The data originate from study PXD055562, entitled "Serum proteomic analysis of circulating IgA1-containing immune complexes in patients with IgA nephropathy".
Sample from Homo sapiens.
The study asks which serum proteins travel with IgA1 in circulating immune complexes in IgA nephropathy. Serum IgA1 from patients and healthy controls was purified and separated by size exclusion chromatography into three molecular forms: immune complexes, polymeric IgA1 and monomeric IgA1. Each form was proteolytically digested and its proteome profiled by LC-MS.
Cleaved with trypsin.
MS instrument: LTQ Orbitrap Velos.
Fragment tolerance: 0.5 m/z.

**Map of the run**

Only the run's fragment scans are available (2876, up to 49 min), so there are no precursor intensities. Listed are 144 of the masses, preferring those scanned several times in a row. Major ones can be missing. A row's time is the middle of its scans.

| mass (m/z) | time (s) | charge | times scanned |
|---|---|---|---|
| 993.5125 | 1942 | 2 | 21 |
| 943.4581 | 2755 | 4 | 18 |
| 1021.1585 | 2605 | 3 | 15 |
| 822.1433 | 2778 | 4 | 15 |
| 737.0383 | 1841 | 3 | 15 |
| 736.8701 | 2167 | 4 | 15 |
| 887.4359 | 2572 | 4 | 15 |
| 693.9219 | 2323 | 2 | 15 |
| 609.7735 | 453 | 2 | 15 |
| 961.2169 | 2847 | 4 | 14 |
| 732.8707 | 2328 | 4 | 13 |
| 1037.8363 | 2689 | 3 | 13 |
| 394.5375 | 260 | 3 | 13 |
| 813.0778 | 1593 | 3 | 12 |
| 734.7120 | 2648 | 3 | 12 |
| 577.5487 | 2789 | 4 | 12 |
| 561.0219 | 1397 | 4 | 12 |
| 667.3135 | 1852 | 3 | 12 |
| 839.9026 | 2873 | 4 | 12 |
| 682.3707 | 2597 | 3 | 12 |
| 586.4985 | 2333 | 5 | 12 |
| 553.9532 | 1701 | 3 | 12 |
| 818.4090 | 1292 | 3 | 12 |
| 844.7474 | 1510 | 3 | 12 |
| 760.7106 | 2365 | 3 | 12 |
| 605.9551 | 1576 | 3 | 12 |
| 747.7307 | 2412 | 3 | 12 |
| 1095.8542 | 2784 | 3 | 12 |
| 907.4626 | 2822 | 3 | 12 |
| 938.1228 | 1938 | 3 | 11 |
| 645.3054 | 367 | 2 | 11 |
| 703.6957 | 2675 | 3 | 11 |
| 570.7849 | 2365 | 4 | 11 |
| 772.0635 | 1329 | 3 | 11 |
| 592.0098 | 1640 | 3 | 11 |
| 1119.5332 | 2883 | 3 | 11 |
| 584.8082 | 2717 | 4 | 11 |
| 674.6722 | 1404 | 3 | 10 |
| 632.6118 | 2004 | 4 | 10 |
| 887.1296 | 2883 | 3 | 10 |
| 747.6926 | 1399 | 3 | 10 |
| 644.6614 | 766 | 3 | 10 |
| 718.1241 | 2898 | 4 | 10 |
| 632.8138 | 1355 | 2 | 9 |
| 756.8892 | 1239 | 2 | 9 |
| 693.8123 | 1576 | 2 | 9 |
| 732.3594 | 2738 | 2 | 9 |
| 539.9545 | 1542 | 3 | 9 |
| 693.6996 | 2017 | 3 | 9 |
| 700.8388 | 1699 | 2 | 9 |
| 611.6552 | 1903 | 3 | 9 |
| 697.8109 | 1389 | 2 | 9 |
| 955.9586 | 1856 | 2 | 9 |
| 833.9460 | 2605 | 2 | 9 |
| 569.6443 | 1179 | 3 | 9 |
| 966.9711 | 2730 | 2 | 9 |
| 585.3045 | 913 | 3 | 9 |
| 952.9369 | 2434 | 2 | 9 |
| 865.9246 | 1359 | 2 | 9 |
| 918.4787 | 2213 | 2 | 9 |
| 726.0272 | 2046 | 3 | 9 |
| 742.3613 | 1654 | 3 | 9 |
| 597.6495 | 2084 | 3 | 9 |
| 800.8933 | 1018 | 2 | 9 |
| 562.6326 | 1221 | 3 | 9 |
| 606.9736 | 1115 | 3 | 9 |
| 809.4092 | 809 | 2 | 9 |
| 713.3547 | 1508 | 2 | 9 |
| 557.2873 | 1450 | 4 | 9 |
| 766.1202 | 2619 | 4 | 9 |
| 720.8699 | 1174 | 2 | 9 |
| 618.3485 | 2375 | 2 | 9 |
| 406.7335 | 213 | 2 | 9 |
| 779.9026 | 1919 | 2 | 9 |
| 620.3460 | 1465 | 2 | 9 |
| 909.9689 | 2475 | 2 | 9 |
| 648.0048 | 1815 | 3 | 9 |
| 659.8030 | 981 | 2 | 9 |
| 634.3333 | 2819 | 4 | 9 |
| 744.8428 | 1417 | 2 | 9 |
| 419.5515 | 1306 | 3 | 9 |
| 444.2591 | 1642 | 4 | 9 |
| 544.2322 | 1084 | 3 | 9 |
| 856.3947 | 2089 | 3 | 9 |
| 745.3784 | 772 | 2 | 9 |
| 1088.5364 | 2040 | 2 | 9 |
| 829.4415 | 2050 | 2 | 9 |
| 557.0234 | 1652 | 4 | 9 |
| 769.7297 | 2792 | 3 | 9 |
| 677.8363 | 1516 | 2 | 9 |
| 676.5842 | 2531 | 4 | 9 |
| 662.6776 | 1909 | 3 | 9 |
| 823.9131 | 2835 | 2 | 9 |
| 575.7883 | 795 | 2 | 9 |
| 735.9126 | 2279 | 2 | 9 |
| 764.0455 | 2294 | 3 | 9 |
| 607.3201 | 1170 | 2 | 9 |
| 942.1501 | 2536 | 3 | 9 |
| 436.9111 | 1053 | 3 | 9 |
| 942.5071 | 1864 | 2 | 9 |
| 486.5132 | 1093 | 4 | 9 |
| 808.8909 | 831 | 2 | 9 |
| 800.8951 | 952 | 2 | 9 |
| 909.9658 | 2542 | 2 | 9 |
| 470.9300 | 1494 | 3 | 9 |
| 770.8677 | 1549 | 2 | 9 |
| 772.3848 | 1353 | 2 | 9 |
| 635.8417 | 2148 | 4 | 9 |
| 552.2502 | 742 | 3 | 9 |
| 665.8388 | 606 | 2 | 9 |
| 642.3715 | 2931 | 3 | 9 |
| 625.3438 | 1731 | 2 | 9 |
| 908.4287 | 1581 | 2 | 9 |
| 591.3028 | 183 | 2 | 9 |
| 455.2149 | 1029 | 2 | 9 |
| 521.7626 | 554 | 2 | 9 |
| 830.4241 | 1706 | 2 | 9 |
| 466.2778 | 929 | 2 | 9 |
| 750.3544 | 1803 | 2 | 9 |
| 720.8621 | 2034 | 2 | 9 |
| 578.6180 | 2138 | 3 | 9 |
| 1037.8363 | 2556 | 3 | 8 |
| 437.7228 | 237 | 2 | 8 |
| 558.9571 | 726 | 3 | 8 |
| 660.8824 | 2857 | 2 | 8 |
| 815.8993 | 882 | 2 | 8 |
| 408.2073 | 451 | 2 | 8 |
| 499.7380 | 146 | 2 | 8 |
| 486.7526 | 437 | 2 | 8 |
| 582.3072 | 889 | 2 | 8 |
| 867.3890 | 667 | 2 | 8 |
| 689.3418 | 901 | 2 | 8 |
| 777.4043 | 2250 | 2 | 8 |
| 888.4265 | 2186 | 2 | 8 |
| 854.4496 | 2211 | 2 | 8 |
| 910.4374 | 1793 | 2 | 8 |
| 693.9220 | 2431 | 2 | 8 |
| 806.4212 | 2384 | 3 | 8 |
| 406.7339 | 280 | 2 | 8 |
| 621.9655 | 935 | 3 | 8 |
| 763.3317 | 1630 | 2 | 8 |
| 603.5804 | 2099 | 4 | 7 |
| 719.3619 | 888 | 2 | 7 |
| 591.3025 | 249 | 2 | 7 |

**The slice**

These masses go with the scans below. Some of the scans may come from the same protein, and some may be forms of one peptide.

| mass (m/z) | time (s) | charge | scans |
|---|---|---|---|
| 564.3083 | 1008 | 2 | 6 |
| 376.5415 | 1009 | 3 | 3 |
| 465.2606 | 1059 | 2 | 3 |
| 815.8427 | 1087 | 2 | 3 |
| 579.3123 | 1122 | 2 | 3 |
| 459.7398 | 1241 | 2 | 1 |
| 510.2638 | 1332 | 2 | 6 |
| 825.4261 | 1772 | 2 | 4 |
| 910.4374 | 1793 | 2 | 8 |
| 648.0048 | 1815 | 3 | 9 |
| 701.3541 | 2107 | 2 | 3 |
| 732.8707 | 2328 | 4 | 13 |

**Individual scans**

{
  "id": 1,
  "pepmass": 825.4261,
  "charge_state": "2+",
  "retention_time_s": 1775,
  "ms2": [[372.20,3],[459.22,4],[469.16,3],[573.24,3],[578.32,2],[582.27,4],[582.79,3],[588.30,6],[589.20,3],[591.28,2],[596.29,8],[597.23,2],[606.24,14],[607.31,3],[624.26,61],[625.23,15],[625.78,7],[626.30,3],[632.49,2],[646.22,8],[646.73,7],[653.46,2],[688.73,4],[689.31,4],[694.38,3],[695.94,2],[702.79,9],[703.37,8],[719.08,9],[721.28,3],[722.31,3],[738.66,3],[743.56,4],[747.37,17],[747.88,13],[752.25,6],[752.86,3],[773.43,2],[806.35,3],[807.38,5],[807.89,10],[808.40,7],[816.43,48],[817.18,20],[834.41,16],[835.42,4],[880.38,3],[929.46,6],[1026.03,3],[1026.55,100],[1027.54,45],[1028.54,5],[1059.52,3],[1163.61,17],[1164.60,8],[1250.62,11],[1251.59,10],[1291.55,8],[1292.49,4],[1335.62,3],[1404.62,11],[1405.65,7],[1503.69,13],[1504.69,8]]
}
Likeliest peptide: GVGWSHPLPQCEIVK (0.99)
Fragment annotation:
m/z 591.28: y5
m/z 929.46: y8
m/z 1026.55: y9
m/z 1163.61: y10
m/z 1250.62: y11
m/z 625.78: y11^2
m/z 719.08: y12^2
m/z 747.37: y13^2
m/z 624.26: b6
m/z 721.28: b7
m/z 834.41: b8
m/z 1059.52: b10
m/z 1291.55: b12
m/z 1404.62: b13
m/z 702.79: b13^2
m/z 1503.69: b14
m/z 469.16: b5-18
m/z 606.24: b6-18
m/z 703.37: b7-18
m/z 372.20: a4
m/z 459.22: a5
m/z 596.29: a6
m/z 806.35: a8
m/z 607.31: b6-18 isotope
m/z 625.23: b6 isotope
m/z 835.42: b8 isotope
m/z 1027.54: y9 isotope
m/z 1164.60: y10 isotope
m/z 1251.59: y11 isotope
m/z 1292.49: b12 isotope
m/z 1405.65: b13 isotope
m/z 1504.69: b14 isotope

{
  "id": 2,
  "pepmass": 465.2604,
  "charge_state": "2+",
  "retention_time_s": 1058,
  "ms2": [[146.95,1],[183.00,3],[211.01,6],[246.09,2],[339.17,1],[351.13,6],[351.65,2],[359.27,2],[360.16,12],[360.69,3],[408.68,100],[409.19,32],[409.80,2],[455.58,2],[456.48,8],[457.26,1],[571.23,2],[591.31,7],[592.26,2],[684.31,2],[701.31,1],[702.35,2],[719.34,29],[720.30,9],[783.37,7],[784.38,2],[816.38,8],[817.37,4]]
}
Compared with scan 1, this peptide measures about 720.33 Da lighter. Shared peaks include scan 1's y5. Moved by the same mass: that scan's b10 to 339.17 (b3 here), b12 to 571.23 (b5 here), b13 to 684.31 (b6 here), b14 to 783.37 (b7 here).
Likeliest peptide: LPQCEIVK (0.99)
Fragment annotation:
m/z 359.27: y3
m/z 591.31: y5
m/z 719.34: y6
m/z 360.16: y6^2
m/z 816.38: y7
m/z 408.68: y7^2
m/z 211.01: b2
m/z 339.17: b3
m/z 571.23: b5
m/z 684.31: b6
m/z 783.37: b7
m/z 701.31: y6-18
m/z 351.13: y6-18^2
m/z 183.00: a2
m/z 456.48: p-18^2
m/z 592.26: y5 isotope
m/z 720.30: y6 isotope
m/z 784.38: b7 isotope
m/z 817.37: y7 isotope

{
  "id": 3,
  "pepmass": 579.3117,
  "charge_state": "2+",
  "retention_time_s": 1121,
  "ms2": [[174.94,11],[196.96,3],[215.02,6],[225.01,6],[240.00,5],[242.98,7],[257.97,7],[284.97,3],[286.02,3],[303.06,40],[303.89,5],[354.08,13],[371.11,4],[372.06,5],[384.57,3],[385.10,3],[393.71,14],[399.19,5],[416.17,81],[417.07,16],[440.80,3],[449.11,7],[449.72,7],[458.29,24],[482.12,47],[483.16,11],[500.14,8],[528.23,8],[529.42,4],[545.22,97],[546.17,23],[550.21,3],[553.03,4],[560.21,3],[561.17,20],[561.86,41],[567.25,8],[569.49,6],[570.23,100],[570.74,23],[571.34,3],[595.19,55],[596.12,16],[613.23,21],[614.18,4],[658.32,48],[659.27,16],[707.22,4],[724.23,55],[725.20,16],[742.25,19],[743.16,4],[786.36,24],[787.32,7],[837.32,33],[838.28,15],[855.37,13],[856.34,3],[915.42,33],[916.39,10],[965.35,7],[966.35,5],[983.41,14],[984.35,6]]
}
Likeliest peptide: EIEQLELQR (0.99)
Fragment annotation:
m/z 174.94: y1
m/z 303.06: y2
m/z 416.17: y3
m/z 545.22: y4
m/z 658.32: y5
m/z 786.36: y6
m/z 393.71: y6^2
m/z 915.42: y7
m/z 458.29: y7^2
m/z 242.98: b2
m/z 372.06: b3
m/z 500.14: b4
m/z 613.23: b5
m/z 742.25: b6
m/z 855.37: b7
m/z 983.41: b8
m/z 399.19: y3-17
m/z 528.23: y4-17
m/z 225.01: b2-18
m/z 354.08: b3-18
m/z 482.12: b4-18
m/z 595.19: b5-18
m/z 724.23: b6-18
m/z 837.32: b7-18
m/z 965.35: b8-18
m/z 215.02: a2
m/z 570.23: p-18^2
m/z 417.07: y3 isotope
m/z 529.42: y4-17 isotope
m/z 546.17: y4 isotope
m/z 596.12: b5-18 isotope
m/z 614.18: b5 isotope
m/z 659.27: y5 isotope
m/z 725.20: b6-18 isotope
m/z 743.16: b6 isotope
m/z 787.32: y6 isotope
m/z 838.28: b7-18 isotope
m/z 856.34: b7 isotope
m/z 916.39: y7 isotope
m/z 984.35: b8 isotope

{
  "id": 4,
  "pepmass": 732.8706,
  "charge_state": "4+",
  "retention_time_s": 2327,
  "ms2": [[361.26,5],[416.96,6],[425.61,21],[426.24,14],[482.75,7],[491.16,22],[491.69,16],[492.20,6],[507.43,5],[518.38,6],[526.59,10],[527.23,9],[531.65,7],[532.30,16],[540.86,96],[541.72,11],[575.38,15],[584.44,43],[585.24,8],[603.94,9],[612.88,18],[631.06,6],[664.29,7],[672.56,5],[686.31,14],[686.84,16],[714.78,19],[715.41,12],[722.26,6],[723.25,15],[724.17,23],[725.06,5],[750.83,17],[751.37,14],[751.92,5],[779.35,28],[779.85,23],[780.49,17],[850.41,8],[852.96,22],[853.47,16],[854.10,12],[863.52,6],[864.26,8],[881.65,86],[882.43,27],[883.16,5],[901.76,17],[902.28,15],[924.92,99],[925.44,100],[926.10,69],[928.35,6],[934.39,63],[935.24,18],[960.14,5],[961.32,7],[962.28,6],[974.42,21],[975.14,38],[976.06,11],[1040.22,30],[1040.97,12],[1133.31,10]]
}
Likeliest peptide: KPDVSHGEMVSGFGPIYNYKDTIVFK (0.99)
Fragment annotation:
m/z 722.26: y6
m/z 507.43: y8^2
m/z 779.35: y13^2
m/z 852.96: y14^2
m/z 881.65: y15^2
m/z 925.44: y16^2
m/z 974.42: y17^2
m/z 1133.31: y20^2
m/z 934.39: y25^3
m/z 527.23: b5
m/z 664.29: b6
m/z 361.26: b7^2
m/z 491.16: b9^2
m/z 540.86: b10^2
m/z 584.44: b11^2
m/z 612.88: b12^2
m/z 686.31: b13^2
m/z 714.78: b14^2
m/z 425.61: b8^2 or y7^2
m/z 850.41: y7 or b8
m/z 901.76: b17^2 or y24^3
m/z 1040.22: y18^2 or b19^2

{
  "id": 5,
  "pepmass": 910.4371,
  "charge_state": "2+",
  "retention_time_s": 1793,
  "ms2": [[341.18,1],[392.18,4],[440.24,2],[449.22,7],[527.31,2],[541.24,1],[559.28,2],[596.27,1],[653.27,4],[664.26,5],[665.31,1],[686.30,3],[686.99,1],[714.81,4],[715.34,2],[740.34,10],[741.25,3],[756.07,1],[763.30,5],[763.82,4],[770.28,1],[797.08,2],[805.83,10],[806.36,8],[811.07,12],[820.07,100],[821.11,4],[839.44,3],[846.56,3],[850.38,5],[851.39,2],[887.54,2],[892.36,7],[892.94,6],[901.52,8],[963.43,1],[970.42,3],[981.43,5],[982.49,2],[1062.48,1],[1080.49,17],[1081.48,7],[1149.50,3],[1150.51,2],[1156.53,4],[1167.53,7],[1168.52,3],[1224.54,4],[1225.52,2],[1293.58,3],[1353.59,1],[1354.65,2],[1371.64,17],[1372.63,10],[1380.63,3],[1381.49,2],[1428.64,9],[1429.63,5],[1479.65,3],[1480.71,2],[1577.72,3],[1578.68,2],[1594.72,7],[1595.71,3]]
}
Relative to scan 4, this peptide measures about 1108.59 Da lighter. The peaks in common include that scan's b5, b6, b13^2 and b14^2.
Likeliest peptide: KPDVSHGEMVSGFGPIY (0.99)
Fragment annotation:
m/z 392.18: y3
m/z 449.22: y4
m/z 596.27: y5
m/z 653.27: y6
m/z 740.34: y7
m/z 839.44: y8
m/z 970.42: y9
m/z 1156.53: y11
m/z 1293.58: y12
m/z 1380.63: y13
m/z 1479.65: y14
m/z 1594.72: y15
m/z 846.56: y16^2
m/z 341.18: b3
m/z 440.24: b4
m/z 527.31: b5
m/z 664.26: b6
m/z 850.38: b8
m/z 981.43: b9
m/z 1080.49: b10
m/z 1167.53: b11
m/z 1224.54: b12
m/z 1371.64: b13
m/z 686.30: b13^2
m/z 1428.64: b14
m/z 714.81: b14^2
m/z 763.30: b15^2
m/z 820.07: b16^2
m/z 963.43: b9-18
m/z 1062.48: b10-18
m/z 1149.50: b11-18
m/z 1353.59: b13-18
m/z 1354.65: b13-17
m/z 811.07: b16-18^2
m/z 901.52: p-18^2
m/z 665.31: b6 isotope
m/z 741.25: y7 isotope
m/z 851.39: b8 isotope
m/z 982.49: b9 isotope
m/z 1168.52: b11 isotope
m/z 1225.52: b12 isotope
m/z 1372.63: b13 isotope
m/z 1381.49: y13 isotope
m/z 1429.63: b14 isotope
m/z 1480.71: y14 isotope
m/z 1595.71: y15 isotope

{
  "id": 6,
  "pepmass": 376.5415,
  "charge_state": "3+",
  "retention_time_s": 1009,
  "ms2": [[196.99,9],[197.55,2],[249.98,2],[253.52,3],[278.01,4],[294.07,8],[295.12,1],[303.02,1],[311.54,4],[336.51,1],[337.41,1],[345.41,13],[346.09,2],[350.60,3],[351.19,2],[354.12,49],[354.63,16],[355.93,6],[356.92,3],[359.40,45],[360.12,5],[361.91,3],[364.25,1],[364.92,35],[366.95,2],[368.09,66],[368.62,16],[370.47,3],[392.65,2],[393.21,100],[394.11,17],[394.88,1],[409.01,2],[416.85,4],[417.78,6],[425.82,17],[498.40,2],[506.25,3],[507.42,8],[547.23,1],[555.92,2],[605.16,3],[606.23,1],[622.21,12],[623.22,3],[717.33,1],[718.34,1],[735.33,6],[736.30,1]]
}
Likeliest peptide: NYKDTIVFK (0.99)
Fragment annotation:
m/z 294.07: y2
m/z 393.21: y3
m/z 196.99: y3^2
m/z 506.25: y4
m/z 253.52: y4^2
m/z 425.82: y7^2
m/z 507.42: y8^2
m/z 278.01: b2
m/z 622.21: b5
m/z 311.54: b5^2
m/z 735.33: b6
m/z 368.09: b6^2
m/z 417.78: b7^2
m/z 605.16: b5-17
m/z 359.40: b6-18^2
m/z 249.98: a2
m/z 394.11: y3 isotope
m/z 606.23: b5-17 isotope
m/z 623.22: b5 isotope
m/z 736.30: b6 isotope

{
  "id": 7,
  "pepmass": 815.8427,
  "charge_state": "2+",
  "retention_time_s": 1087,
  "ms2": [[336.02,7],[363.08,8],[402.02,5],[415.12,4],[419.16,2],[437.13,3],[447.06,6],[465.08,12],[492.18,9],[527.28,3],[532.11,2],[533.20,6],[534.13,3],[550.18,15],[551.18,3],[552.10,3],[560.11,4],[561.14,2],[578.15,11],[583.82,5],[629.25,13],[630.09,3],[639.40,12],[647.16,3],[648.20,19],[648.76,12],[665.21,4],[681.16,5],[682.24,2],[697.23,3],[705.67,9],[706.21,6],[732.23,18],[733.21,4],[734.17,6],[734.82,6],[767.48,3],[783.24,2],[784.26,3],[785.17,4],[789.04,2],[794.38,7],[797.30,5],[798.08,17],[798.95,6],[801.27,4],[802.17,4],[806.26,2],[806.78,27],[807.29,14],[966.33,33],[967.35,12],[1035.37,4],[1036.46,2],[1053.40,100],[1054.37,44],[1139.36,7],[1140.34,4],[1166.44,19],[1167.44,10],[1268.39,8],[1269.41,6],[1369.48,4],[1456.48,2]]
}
Likeliest peptide: YGDEISFSCHETSR (0.99)
Fragment annotation:
m/z 363.08: y3
m/z 492.18: y4
m/z 629.25: y5
m/z 732.23: y6
m/z 966.33: y8
m/z 1053.40: y9
m/z 527.28: y9^2
m/z 1166.44: y10
m/z 583.82: y10^2
m/z 648.76: y11^2
m/z 705.67: y12^2
m/z 336.02: b3
m/z 465.08: b4
m/z 578.15: b5
m/z 665.21: b6
m/z 1139.36: b10
m/z 1268.39: b11
m/z 1369.48: b12
m/z 1456.48: b13
m/z 801.27: y7-18
m/z 802.17: y7-17
m/z 1035.37: y9-18
m/z 639.40: y11-18^2
m/z 447.06: b4-18
m/z 560.11: b5-18
m/z 647.16: b6-18
m/z 794.38: b7-18
m/z 437.13: a4
m/z 550.18: a5
m/z 784.26: a7
m/z 806.78: p-18^2
m/z 630.09: y5 isotope
m/z 733.21: y6 isotope
m/z 967.35: y8 isotope
m/z 1036.46: y9-18 isotope
m/z 1054.37: y9 isotope
m/z 1140.34: b10 isotope
m/z 1167.44: y10 isotope
m/z 1269.41: b11 isotope

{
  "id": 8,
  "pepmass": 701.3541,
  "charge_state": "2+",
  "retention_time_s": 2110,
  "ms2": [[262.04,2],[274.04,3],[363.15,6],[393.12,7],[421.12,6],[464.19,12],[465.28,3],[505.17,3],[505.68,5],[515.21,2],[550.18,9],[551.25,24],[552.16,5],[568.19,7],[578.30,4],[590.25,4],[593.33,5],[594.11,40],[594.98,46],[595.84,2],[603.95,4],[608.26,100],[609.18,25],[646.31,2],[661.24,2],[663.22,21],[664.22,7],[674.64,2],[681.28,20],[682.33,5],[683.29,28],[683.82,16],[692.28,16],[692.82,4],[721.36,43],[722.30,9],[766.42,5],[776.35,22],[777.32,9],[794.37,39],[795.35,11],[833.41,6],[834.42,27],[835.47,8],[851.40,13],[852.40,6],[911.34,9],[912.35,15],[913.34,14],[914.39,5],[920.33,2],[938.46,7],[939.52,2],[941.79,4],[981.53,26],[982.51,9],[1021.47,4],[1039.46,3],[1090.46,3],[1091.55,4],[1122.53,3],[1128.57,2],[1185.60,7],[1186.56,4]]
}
Likeliest peptide: SEGFFLIGSTTSR (0.99)
Fragment annotation:
m/z 262.04: y2
m/z 363.15: y3
m/z 464.19: y4
m/z 551.25: y5
m/z 608.26: y6
m/z 721.36: y7
m/z 834.42: y8
m/z 981.53: y9
m/z 1128.57: y10
m/z 1185.60: y11
m/z 593.33: y11^2
m/z 274.04: b3
m/z 421.12: b4
m/z 568.19: b5
m/z 681.28: b6
m/z 794.37: b7
m/z 851.40: b8
m/z 938.46: b9
m/z 1039.46: b10
m/z 590.25: y6-18
m/z 550.18: b5-18
m/z 663.22: b6-18
m/z 776.35: b7-18
m/z 833.41: b8-18
m/z 920.33: b9-18
m/z 1021.47: b10-18
m/z 1122.53: b11-18
m/z 393.12: a4
m/z 766.42: a7
m/z 692.28: p-18^2
m/z 465.28: y4 isotope
m/z 552.16: y5 isotope
m/z 609.18: y6 isotope
m/z 664.22: b6-18 isotope
m/z 682.33: b6 isotope
m/z 722.30: y7 isotope
m/z 777.32: b7-18 isotope
m/z 795.35: b7 isotope
m/z 835.47: y8 isotope
m/z 852.40: b8 isotope
m/z 939.52: b9 isotope
m/z 982.51: y9 isotope
m/z 1186.56: y11 isotope

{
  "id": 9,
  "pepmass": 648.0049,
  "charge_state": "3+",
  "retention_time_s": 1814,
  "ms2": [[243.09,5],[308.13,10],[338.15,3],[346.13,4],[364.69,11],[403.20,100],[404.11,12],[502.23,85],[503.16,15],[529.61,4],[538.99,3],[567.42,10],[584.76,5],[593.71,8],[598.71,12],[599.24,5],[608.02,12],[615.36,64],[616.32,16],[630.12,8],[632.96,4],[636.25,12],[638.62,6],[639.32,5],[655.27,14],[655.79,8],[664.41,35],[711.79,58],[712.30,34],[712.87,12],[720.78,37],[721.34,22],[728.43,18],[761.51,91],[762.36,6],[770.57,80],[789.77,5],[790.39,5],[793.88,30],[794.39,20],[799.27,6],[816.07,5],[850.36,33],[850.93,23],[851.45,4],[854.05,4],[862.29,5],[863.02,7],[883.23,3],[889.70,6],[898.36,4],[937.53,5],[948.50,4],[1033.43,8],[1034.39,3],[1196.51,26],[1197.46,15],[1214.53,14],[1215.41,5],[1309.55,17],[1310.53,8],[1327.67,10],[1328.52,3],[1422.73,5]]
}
Likeliest peptide: EIIYECDKGYILVGQAK (0.99)
Fragment annotation:
m/z 346.13: y3
m/z 403.20: y4
m/z 502.23: y5
m/z 615.36: y6
m/z 308.13: y6^2
m/z 728.43: y7
m/z 364.69: y7^2
m/z 948.50: y9
m/z 538.99: y10^2
m/z 712.30: y13^2
m/z 793.88: y14^2
m/z 850.36: y15^2
m/z 567.42: y15^3
m/z 243.09: b2
m/z 1214.53: b10
m/z 608.02: b10^2
m/z 1327.67: b11
m/z 664.41: b11^2
m/z 720.78: b12^2
m/z 770.57: b13^2
m/z 863.02: b15^2
m/z 338.15: b3-18
m/z 1033.43: b9-18
m/z 1196.51: b10-18
m/z 598.71: b10-18^2
m/z 1309.55: b11-18
m/z 655.27: b11-18^2
m/z 1422.73: b12-18
m/z 761.51: b13-18^2
m/z 854.05: b15-18^2
m/z 404.11: y4 isotope
m/z 503.16: y5 isotope
m/z 616.32: y6 isotope
m/z 1197.46: b10-18 isotope
m/z 1215.41: b10 isotope
m/z 1328.52: b11 isotope

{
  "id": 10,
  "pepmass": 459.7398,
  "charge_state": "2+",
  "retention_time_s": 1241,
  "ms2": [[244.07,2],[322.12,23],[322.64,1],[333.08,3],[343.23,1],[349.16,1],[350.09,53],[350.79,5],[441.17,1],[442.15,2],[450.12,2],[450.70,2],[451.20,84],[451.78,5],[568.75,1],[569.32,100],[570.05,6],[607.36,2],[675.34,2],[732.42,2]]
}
Likeliest peptide: WYPEVPK (0.95)
Fragment annotation:
m/z 343.23: y3
m/z 569.32: y5
m/z 732.42: y6
m/z 350.09: b2
m/z 675.34: b5
m/z 333.08: b2-17
m/z 322.12: a2
m/z 451.20: p-18^2

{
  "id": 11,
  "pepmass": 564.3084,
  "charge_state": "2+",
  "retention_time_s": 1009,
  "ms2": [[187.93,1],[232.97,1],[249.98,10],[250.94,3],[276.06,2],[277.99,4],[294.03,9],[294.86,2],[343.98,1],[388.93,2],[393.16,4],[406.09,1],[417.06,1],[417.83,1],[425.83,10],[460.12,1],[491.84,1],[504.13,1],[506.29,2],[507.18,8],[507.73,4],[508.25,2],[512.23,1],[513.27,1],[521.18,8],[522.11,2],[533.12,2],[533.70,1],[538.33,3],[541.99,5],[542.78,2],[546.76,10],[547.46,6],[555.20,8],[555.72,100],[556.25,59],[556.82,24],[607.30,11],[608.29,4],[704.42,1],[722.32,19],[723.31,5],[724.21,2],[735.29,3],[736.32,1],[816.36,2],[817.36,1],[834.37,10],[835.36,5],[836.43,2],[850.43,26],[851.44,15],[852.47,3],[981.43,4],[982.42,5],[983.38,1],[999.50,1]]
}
The same neutral mass as scan 6, in a different charge state and at about the same time. Shared peaks include that scan's b2, b6, y2, y3, y7^2 and y8^2.
Likeliest peptide: NYKDTIVFK (0.99)
Fragment annotation:
m/z 294.03: y2
m/z 393.16: y3
m/z 607.30: y5
m/z 722.32: y6
m/z 850.43: y7
m/z 425.83: y7^2
m/z 507.18: y8^2
m/z 277.99: b2
m/z 521.18: b4
m/z 735.29: b6
m/z 834.37: b7
m/z 981.43: b8
m/z 249.98: a2
m/z 555.72: p-18^2
m/z 556.25: p-17^2
m/z 522.11: b4 isotope
m/z 608.29: y5 isotope
m/z 723.31: y6 isotope
m/z 736.32: b6 isotope
m/z 835.36: b7 isotope
m/z 851.44: y7 isotope

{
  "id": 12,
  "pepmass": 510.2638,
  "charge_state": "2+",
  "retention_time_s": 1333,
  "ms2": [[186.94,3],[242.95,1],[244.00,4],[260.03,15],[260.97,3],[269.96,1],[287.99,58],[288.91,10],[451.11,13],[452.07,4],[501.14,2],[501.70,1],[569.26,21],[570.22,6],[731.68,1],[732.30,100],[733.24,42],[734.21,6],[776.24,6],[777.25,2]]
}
Against scan 10, the neutral mass is about 101.05 Da heavier. The peaks in common include scan 10's y5 and y6. Shifted by that mass: that scan's b2 to 451.11 (b3 here), b5 to 776.24 (b6 here).
Likeliest peptide: TWYPEVPK (0.90)
Fragment annotation:
m/z 244.00: y2
m/z 569.26: y5
m/z 732.30: y6
m/z 287.99: b2
m/z 451.11: b3
m/z 776.24: b6
m/z 269.96: b2-18
m/z 260.03: a2
m/z 452.07: b3 isotope
m/z 570.22: y5 isotope
m/z 733.24: y6 isotope
m/z 777.25: b6 isotope

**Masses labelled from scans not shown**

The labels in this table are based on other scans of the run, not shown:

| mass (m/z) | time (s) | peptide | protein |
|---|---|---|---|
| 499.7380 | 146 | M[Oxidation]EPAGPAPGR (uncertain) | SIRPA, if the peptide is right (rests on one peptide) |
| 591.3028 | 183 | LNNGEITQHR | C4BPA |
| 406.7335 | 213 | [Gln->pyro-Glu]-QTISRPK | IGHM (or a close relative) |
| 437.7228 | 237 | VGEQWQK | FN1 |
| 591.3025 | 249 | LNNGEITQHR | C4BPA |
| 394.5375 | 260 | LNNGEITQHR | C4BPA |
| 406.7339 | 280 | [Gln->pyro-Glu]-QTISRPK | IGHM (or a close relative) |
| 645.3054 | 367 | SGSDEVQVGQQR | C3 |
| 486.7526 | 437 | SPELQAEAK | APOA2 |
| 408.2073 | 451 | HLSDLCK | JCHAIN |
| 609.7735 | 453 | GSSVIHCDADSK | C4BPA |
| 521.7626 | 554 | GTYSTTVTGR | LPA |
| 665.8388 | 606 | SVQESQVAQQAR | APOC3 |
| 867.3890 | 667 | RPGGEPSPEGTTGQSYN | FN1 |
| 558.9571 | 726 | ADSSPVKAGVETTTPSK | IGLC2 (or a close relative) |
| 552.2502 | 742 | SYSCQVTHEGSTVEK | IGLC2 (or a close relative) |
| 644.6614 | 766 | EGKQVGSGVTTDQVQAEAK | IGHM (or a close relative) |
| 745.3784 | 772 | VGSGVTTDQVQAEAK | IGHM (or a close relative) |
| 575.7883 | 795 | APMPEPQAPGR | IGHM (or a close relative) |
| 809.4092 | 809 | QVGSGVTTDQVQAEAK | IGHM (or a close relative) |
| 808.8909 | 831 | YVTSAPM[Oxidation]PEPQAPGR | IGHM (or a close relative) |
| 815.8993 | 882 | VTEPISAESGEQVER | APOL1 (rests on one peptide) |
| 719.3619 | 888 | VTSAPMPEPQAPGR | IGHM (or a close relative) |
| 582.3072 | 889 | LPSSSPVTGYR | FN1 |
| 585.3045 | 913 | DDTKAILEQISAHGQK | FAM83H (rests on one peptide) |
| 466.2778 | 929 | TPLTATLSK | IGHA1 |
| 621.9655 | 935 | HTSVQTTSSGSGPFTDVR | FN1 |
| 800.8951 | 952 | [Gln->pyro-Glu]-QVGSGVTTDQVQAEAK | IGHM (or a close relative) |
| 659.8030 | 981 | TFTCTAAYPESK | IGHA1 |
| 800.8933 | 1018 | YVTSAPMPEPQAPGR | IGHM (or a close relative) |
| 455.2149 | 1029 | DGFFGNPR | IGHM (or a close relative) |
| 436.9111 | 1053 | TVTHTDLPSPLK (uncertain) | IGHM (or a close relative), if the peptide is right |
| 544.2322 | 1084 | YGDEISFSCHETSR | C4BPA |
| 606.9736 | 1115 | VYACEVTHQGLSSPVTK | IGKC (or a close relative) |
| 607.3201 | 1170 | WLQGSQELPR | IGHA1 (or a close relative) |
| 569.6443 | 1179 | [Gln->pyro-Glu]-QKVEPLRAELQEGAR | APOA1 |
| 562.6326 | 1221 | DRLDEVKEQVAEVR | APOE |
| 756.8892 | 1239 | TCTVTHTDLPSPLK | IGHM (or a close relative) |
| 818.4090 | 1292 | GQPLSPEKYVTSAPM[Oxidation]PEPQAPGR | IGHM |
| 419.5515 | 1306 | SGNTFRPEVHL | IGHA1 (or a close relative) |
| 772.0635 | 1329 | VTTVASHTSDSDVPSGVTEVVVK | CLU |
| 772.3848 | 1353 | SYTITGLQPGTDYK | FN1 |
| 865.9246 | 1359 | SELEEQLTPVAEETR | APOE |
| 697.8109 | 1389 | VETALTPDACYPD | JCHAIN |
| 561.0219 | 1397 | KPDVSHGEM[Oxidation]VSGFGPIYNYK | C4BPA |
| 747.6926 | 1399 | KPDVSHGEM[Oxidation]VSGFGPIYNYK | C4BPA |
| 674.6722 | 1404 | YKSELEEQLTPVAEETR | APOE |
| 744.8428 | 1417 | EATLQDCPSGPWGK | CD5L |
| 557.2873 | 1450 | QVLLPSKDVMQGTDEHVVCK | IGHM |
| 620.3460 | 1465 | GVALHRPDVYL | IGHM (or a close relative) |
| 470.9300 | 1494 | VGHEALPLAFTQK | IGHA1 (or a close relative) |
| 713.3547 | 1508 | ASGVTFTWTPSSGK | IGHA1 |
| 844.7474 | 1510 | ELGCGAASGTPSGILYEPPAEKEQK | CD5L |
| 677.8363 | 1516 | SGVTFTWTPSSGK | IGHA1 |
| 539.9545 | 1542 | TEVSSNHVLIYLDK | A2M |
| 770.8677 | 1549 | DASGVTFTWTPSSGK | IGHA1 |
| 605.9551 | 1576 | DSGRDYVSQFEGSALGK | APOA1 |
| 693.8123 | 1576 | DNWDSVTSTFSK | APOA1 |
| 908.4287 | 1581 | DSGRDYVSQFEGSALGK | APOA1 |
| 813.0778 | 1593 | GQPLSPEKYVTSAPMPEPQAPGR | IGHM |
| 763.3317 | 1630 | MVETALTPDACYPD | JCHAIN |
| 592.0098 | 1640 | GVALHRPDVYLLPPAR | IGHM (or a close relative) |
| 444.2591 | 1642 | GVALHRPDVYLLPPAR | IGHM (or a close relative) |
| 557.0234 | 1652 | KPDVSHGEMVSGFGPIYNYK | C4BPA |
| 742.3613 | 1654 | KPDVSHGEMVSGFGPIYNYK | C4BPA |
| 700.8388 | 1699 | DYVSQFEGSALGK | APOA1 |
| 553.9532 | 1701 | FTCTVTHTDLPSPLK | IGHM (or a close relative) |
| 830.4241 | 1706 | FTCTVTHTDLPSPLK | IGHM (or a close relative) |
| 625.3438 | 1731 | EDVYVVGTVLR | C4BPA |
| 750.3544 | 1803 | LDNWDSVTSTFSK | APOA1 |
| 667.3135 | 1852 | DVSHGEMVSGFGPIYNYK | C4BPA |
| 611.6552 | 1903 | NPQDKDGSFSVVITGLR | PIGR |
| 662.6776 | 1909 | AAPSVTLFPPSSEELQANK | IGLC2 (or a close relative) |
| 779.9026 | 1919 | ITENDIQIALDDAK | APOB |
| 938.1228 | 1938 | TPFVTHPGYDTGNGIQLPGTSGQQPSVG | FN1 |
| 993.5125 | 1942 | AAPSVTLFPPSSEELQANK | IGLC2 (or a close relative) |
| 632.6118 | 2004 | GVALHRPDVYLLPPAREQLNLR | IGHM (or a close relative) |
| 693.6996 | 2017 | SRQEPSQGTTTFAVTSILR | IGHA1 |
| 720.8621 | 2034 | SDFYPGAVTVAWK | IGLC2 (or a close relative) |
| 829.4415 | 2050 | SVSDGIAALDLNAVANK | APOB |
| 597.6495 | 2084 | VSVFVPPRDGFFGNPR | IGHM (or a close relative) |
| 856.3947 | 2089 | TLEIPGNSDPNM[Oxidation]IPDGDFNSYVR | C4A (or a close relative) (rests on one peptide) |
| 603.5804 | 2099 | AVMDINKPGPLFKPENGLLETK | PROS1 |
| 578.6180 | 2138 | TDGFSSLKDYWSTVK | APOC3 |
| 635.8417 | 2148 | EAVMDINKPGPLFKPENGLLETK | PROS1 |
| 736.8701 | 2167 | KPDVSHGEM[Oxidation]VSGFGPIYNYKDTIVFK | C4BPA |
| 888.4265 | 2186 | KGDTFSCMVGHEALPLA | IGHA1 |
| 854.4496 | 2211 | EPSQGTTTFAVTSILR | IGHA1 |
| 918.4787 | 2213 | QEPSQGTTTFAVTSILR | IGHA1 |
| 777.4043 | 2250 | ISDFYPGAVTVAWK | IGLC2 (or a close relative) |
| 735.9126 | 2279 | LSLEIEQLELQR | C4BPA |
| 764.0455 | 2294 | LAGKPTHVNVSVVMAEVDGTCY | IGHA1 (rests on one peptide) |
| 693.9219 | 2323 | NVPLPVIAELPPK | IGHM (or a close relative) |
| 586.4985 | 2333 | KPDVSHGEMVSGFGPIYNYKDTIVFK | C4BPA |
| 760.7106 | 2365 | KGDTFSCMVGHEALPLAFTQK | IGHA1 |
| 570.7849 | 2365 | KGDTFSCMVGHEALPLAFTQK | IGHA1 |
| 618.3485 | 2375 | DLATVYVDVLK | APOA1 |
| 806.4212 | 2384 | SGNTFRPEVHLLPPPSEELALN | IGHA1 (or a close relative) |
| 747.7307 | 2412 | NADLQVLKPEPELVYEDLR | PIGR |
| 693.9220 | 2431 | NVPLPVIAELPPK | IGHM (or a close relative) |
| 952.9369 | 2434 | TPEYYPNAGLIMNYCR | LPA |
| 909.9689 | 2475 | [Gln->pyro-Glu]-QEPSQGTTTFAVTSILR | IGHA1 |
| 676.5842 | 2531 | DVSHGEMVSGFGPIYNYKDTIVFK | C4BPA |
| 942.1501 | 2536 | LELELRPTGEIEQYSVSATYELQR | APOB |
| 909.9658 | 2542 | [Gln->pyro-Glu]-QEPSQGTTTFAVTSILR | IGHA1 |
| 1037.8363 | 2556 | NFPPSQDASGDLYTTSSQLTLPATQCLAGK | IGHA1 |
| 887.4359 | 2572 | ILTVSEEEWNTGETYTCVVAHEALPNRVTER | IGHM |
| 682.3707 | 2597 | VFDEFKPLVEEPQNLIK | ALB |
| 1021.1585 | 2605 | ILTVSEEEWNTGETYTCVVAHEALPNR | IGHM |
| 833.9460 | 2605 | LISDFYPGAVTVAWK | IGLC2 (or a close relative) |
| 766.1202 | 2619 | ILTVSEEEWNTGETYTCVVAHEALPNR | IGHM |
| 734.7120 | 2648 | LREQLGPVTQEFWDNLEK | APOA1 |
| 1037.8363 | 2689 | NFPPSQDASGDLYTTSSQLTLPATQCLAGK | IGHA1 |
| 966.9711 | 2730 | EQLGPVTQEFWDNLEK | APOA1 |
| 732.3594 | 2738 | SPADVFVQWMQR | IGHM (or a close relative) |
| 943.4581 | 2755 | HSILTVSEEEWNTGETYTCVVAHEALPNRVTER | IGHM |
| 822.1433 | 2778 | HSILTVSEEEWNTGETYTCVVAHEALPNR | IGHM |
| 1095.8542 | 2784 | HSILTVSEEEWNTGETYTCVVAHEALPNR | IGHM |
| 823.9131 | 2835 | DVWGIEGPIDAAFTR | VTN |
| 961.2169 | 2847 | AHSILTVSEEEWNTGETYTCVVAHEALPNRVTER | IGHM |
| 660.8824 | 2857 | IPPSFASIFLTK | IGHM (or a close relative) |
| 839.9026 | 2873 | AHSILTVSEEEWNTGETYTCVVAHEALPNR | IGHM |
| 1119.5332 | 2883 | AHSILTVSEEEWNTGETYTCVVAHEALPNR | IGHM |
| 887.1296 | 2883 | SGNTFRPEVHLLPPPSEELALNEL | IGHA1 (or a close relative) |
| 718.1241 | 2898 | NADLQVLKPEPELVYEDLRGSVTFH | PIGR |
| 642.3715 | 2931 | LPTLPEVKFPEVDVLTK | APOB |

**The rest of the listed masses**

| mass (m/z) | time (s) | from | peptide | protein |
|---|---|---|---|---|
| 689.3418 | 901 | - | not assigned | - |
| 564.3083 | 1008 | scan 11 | NYKDTIVFK | C4BPA |
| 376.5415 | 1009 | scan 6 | NYKDTIVFK | C4BPA |
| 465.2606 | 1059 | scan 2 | LPQCEIVK | C4BPA |
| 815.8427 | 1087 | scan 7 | YGDEISFSCHETSR | C4BPA |
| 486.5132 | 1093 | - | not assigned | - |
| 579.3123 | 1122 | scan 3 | EIEQLELQR | C4BPA |
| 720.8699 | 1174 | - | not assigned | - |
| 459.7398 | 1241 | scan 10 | WYPEVPK | C4BPA |
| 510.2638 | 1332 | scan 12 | TWYPEVPK | C4BPA |
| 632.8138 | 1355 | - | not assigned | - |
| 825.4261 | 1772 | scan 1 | GVGWSHPLPQCEIVK | C4BPA |
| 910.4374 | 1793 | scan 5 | KPDVSHGEMVSGFGPIY | C4BPA |
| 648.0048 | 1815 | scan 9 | EIIYECDKGYILVGQAK | C4BPA |
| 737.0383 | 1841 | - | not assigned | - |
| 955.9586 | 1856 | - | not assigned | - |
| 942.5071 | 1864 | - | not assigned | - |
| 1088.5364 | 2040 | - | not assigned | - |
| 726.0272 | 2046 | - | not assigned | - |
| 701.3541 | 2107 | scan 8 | SEGFFLIGSTTSR | C4BPA |
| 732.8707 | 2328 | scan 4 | KPDVSHGEMVSGFGPIYNYKDTIVFK | C4BPA |
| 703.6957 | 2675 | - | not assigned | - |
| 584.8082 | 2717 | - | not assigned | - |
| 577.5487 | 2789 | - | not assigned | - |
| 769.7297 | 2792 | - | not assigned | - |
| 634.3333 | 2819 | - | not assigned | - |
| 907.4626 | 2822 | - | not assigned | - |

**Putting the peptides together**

- Scans 1, 2, 3, 4, 5, 6, 7, 8, 9, 10, 11 and 12: 11 peptides of C4b-binding protein alpha chain (C4BPA, P04003). These scans cover residues 141-153, 160-174, 241-266, 391-404, 449-465, 530-537 and 577-585 of its 597 residues.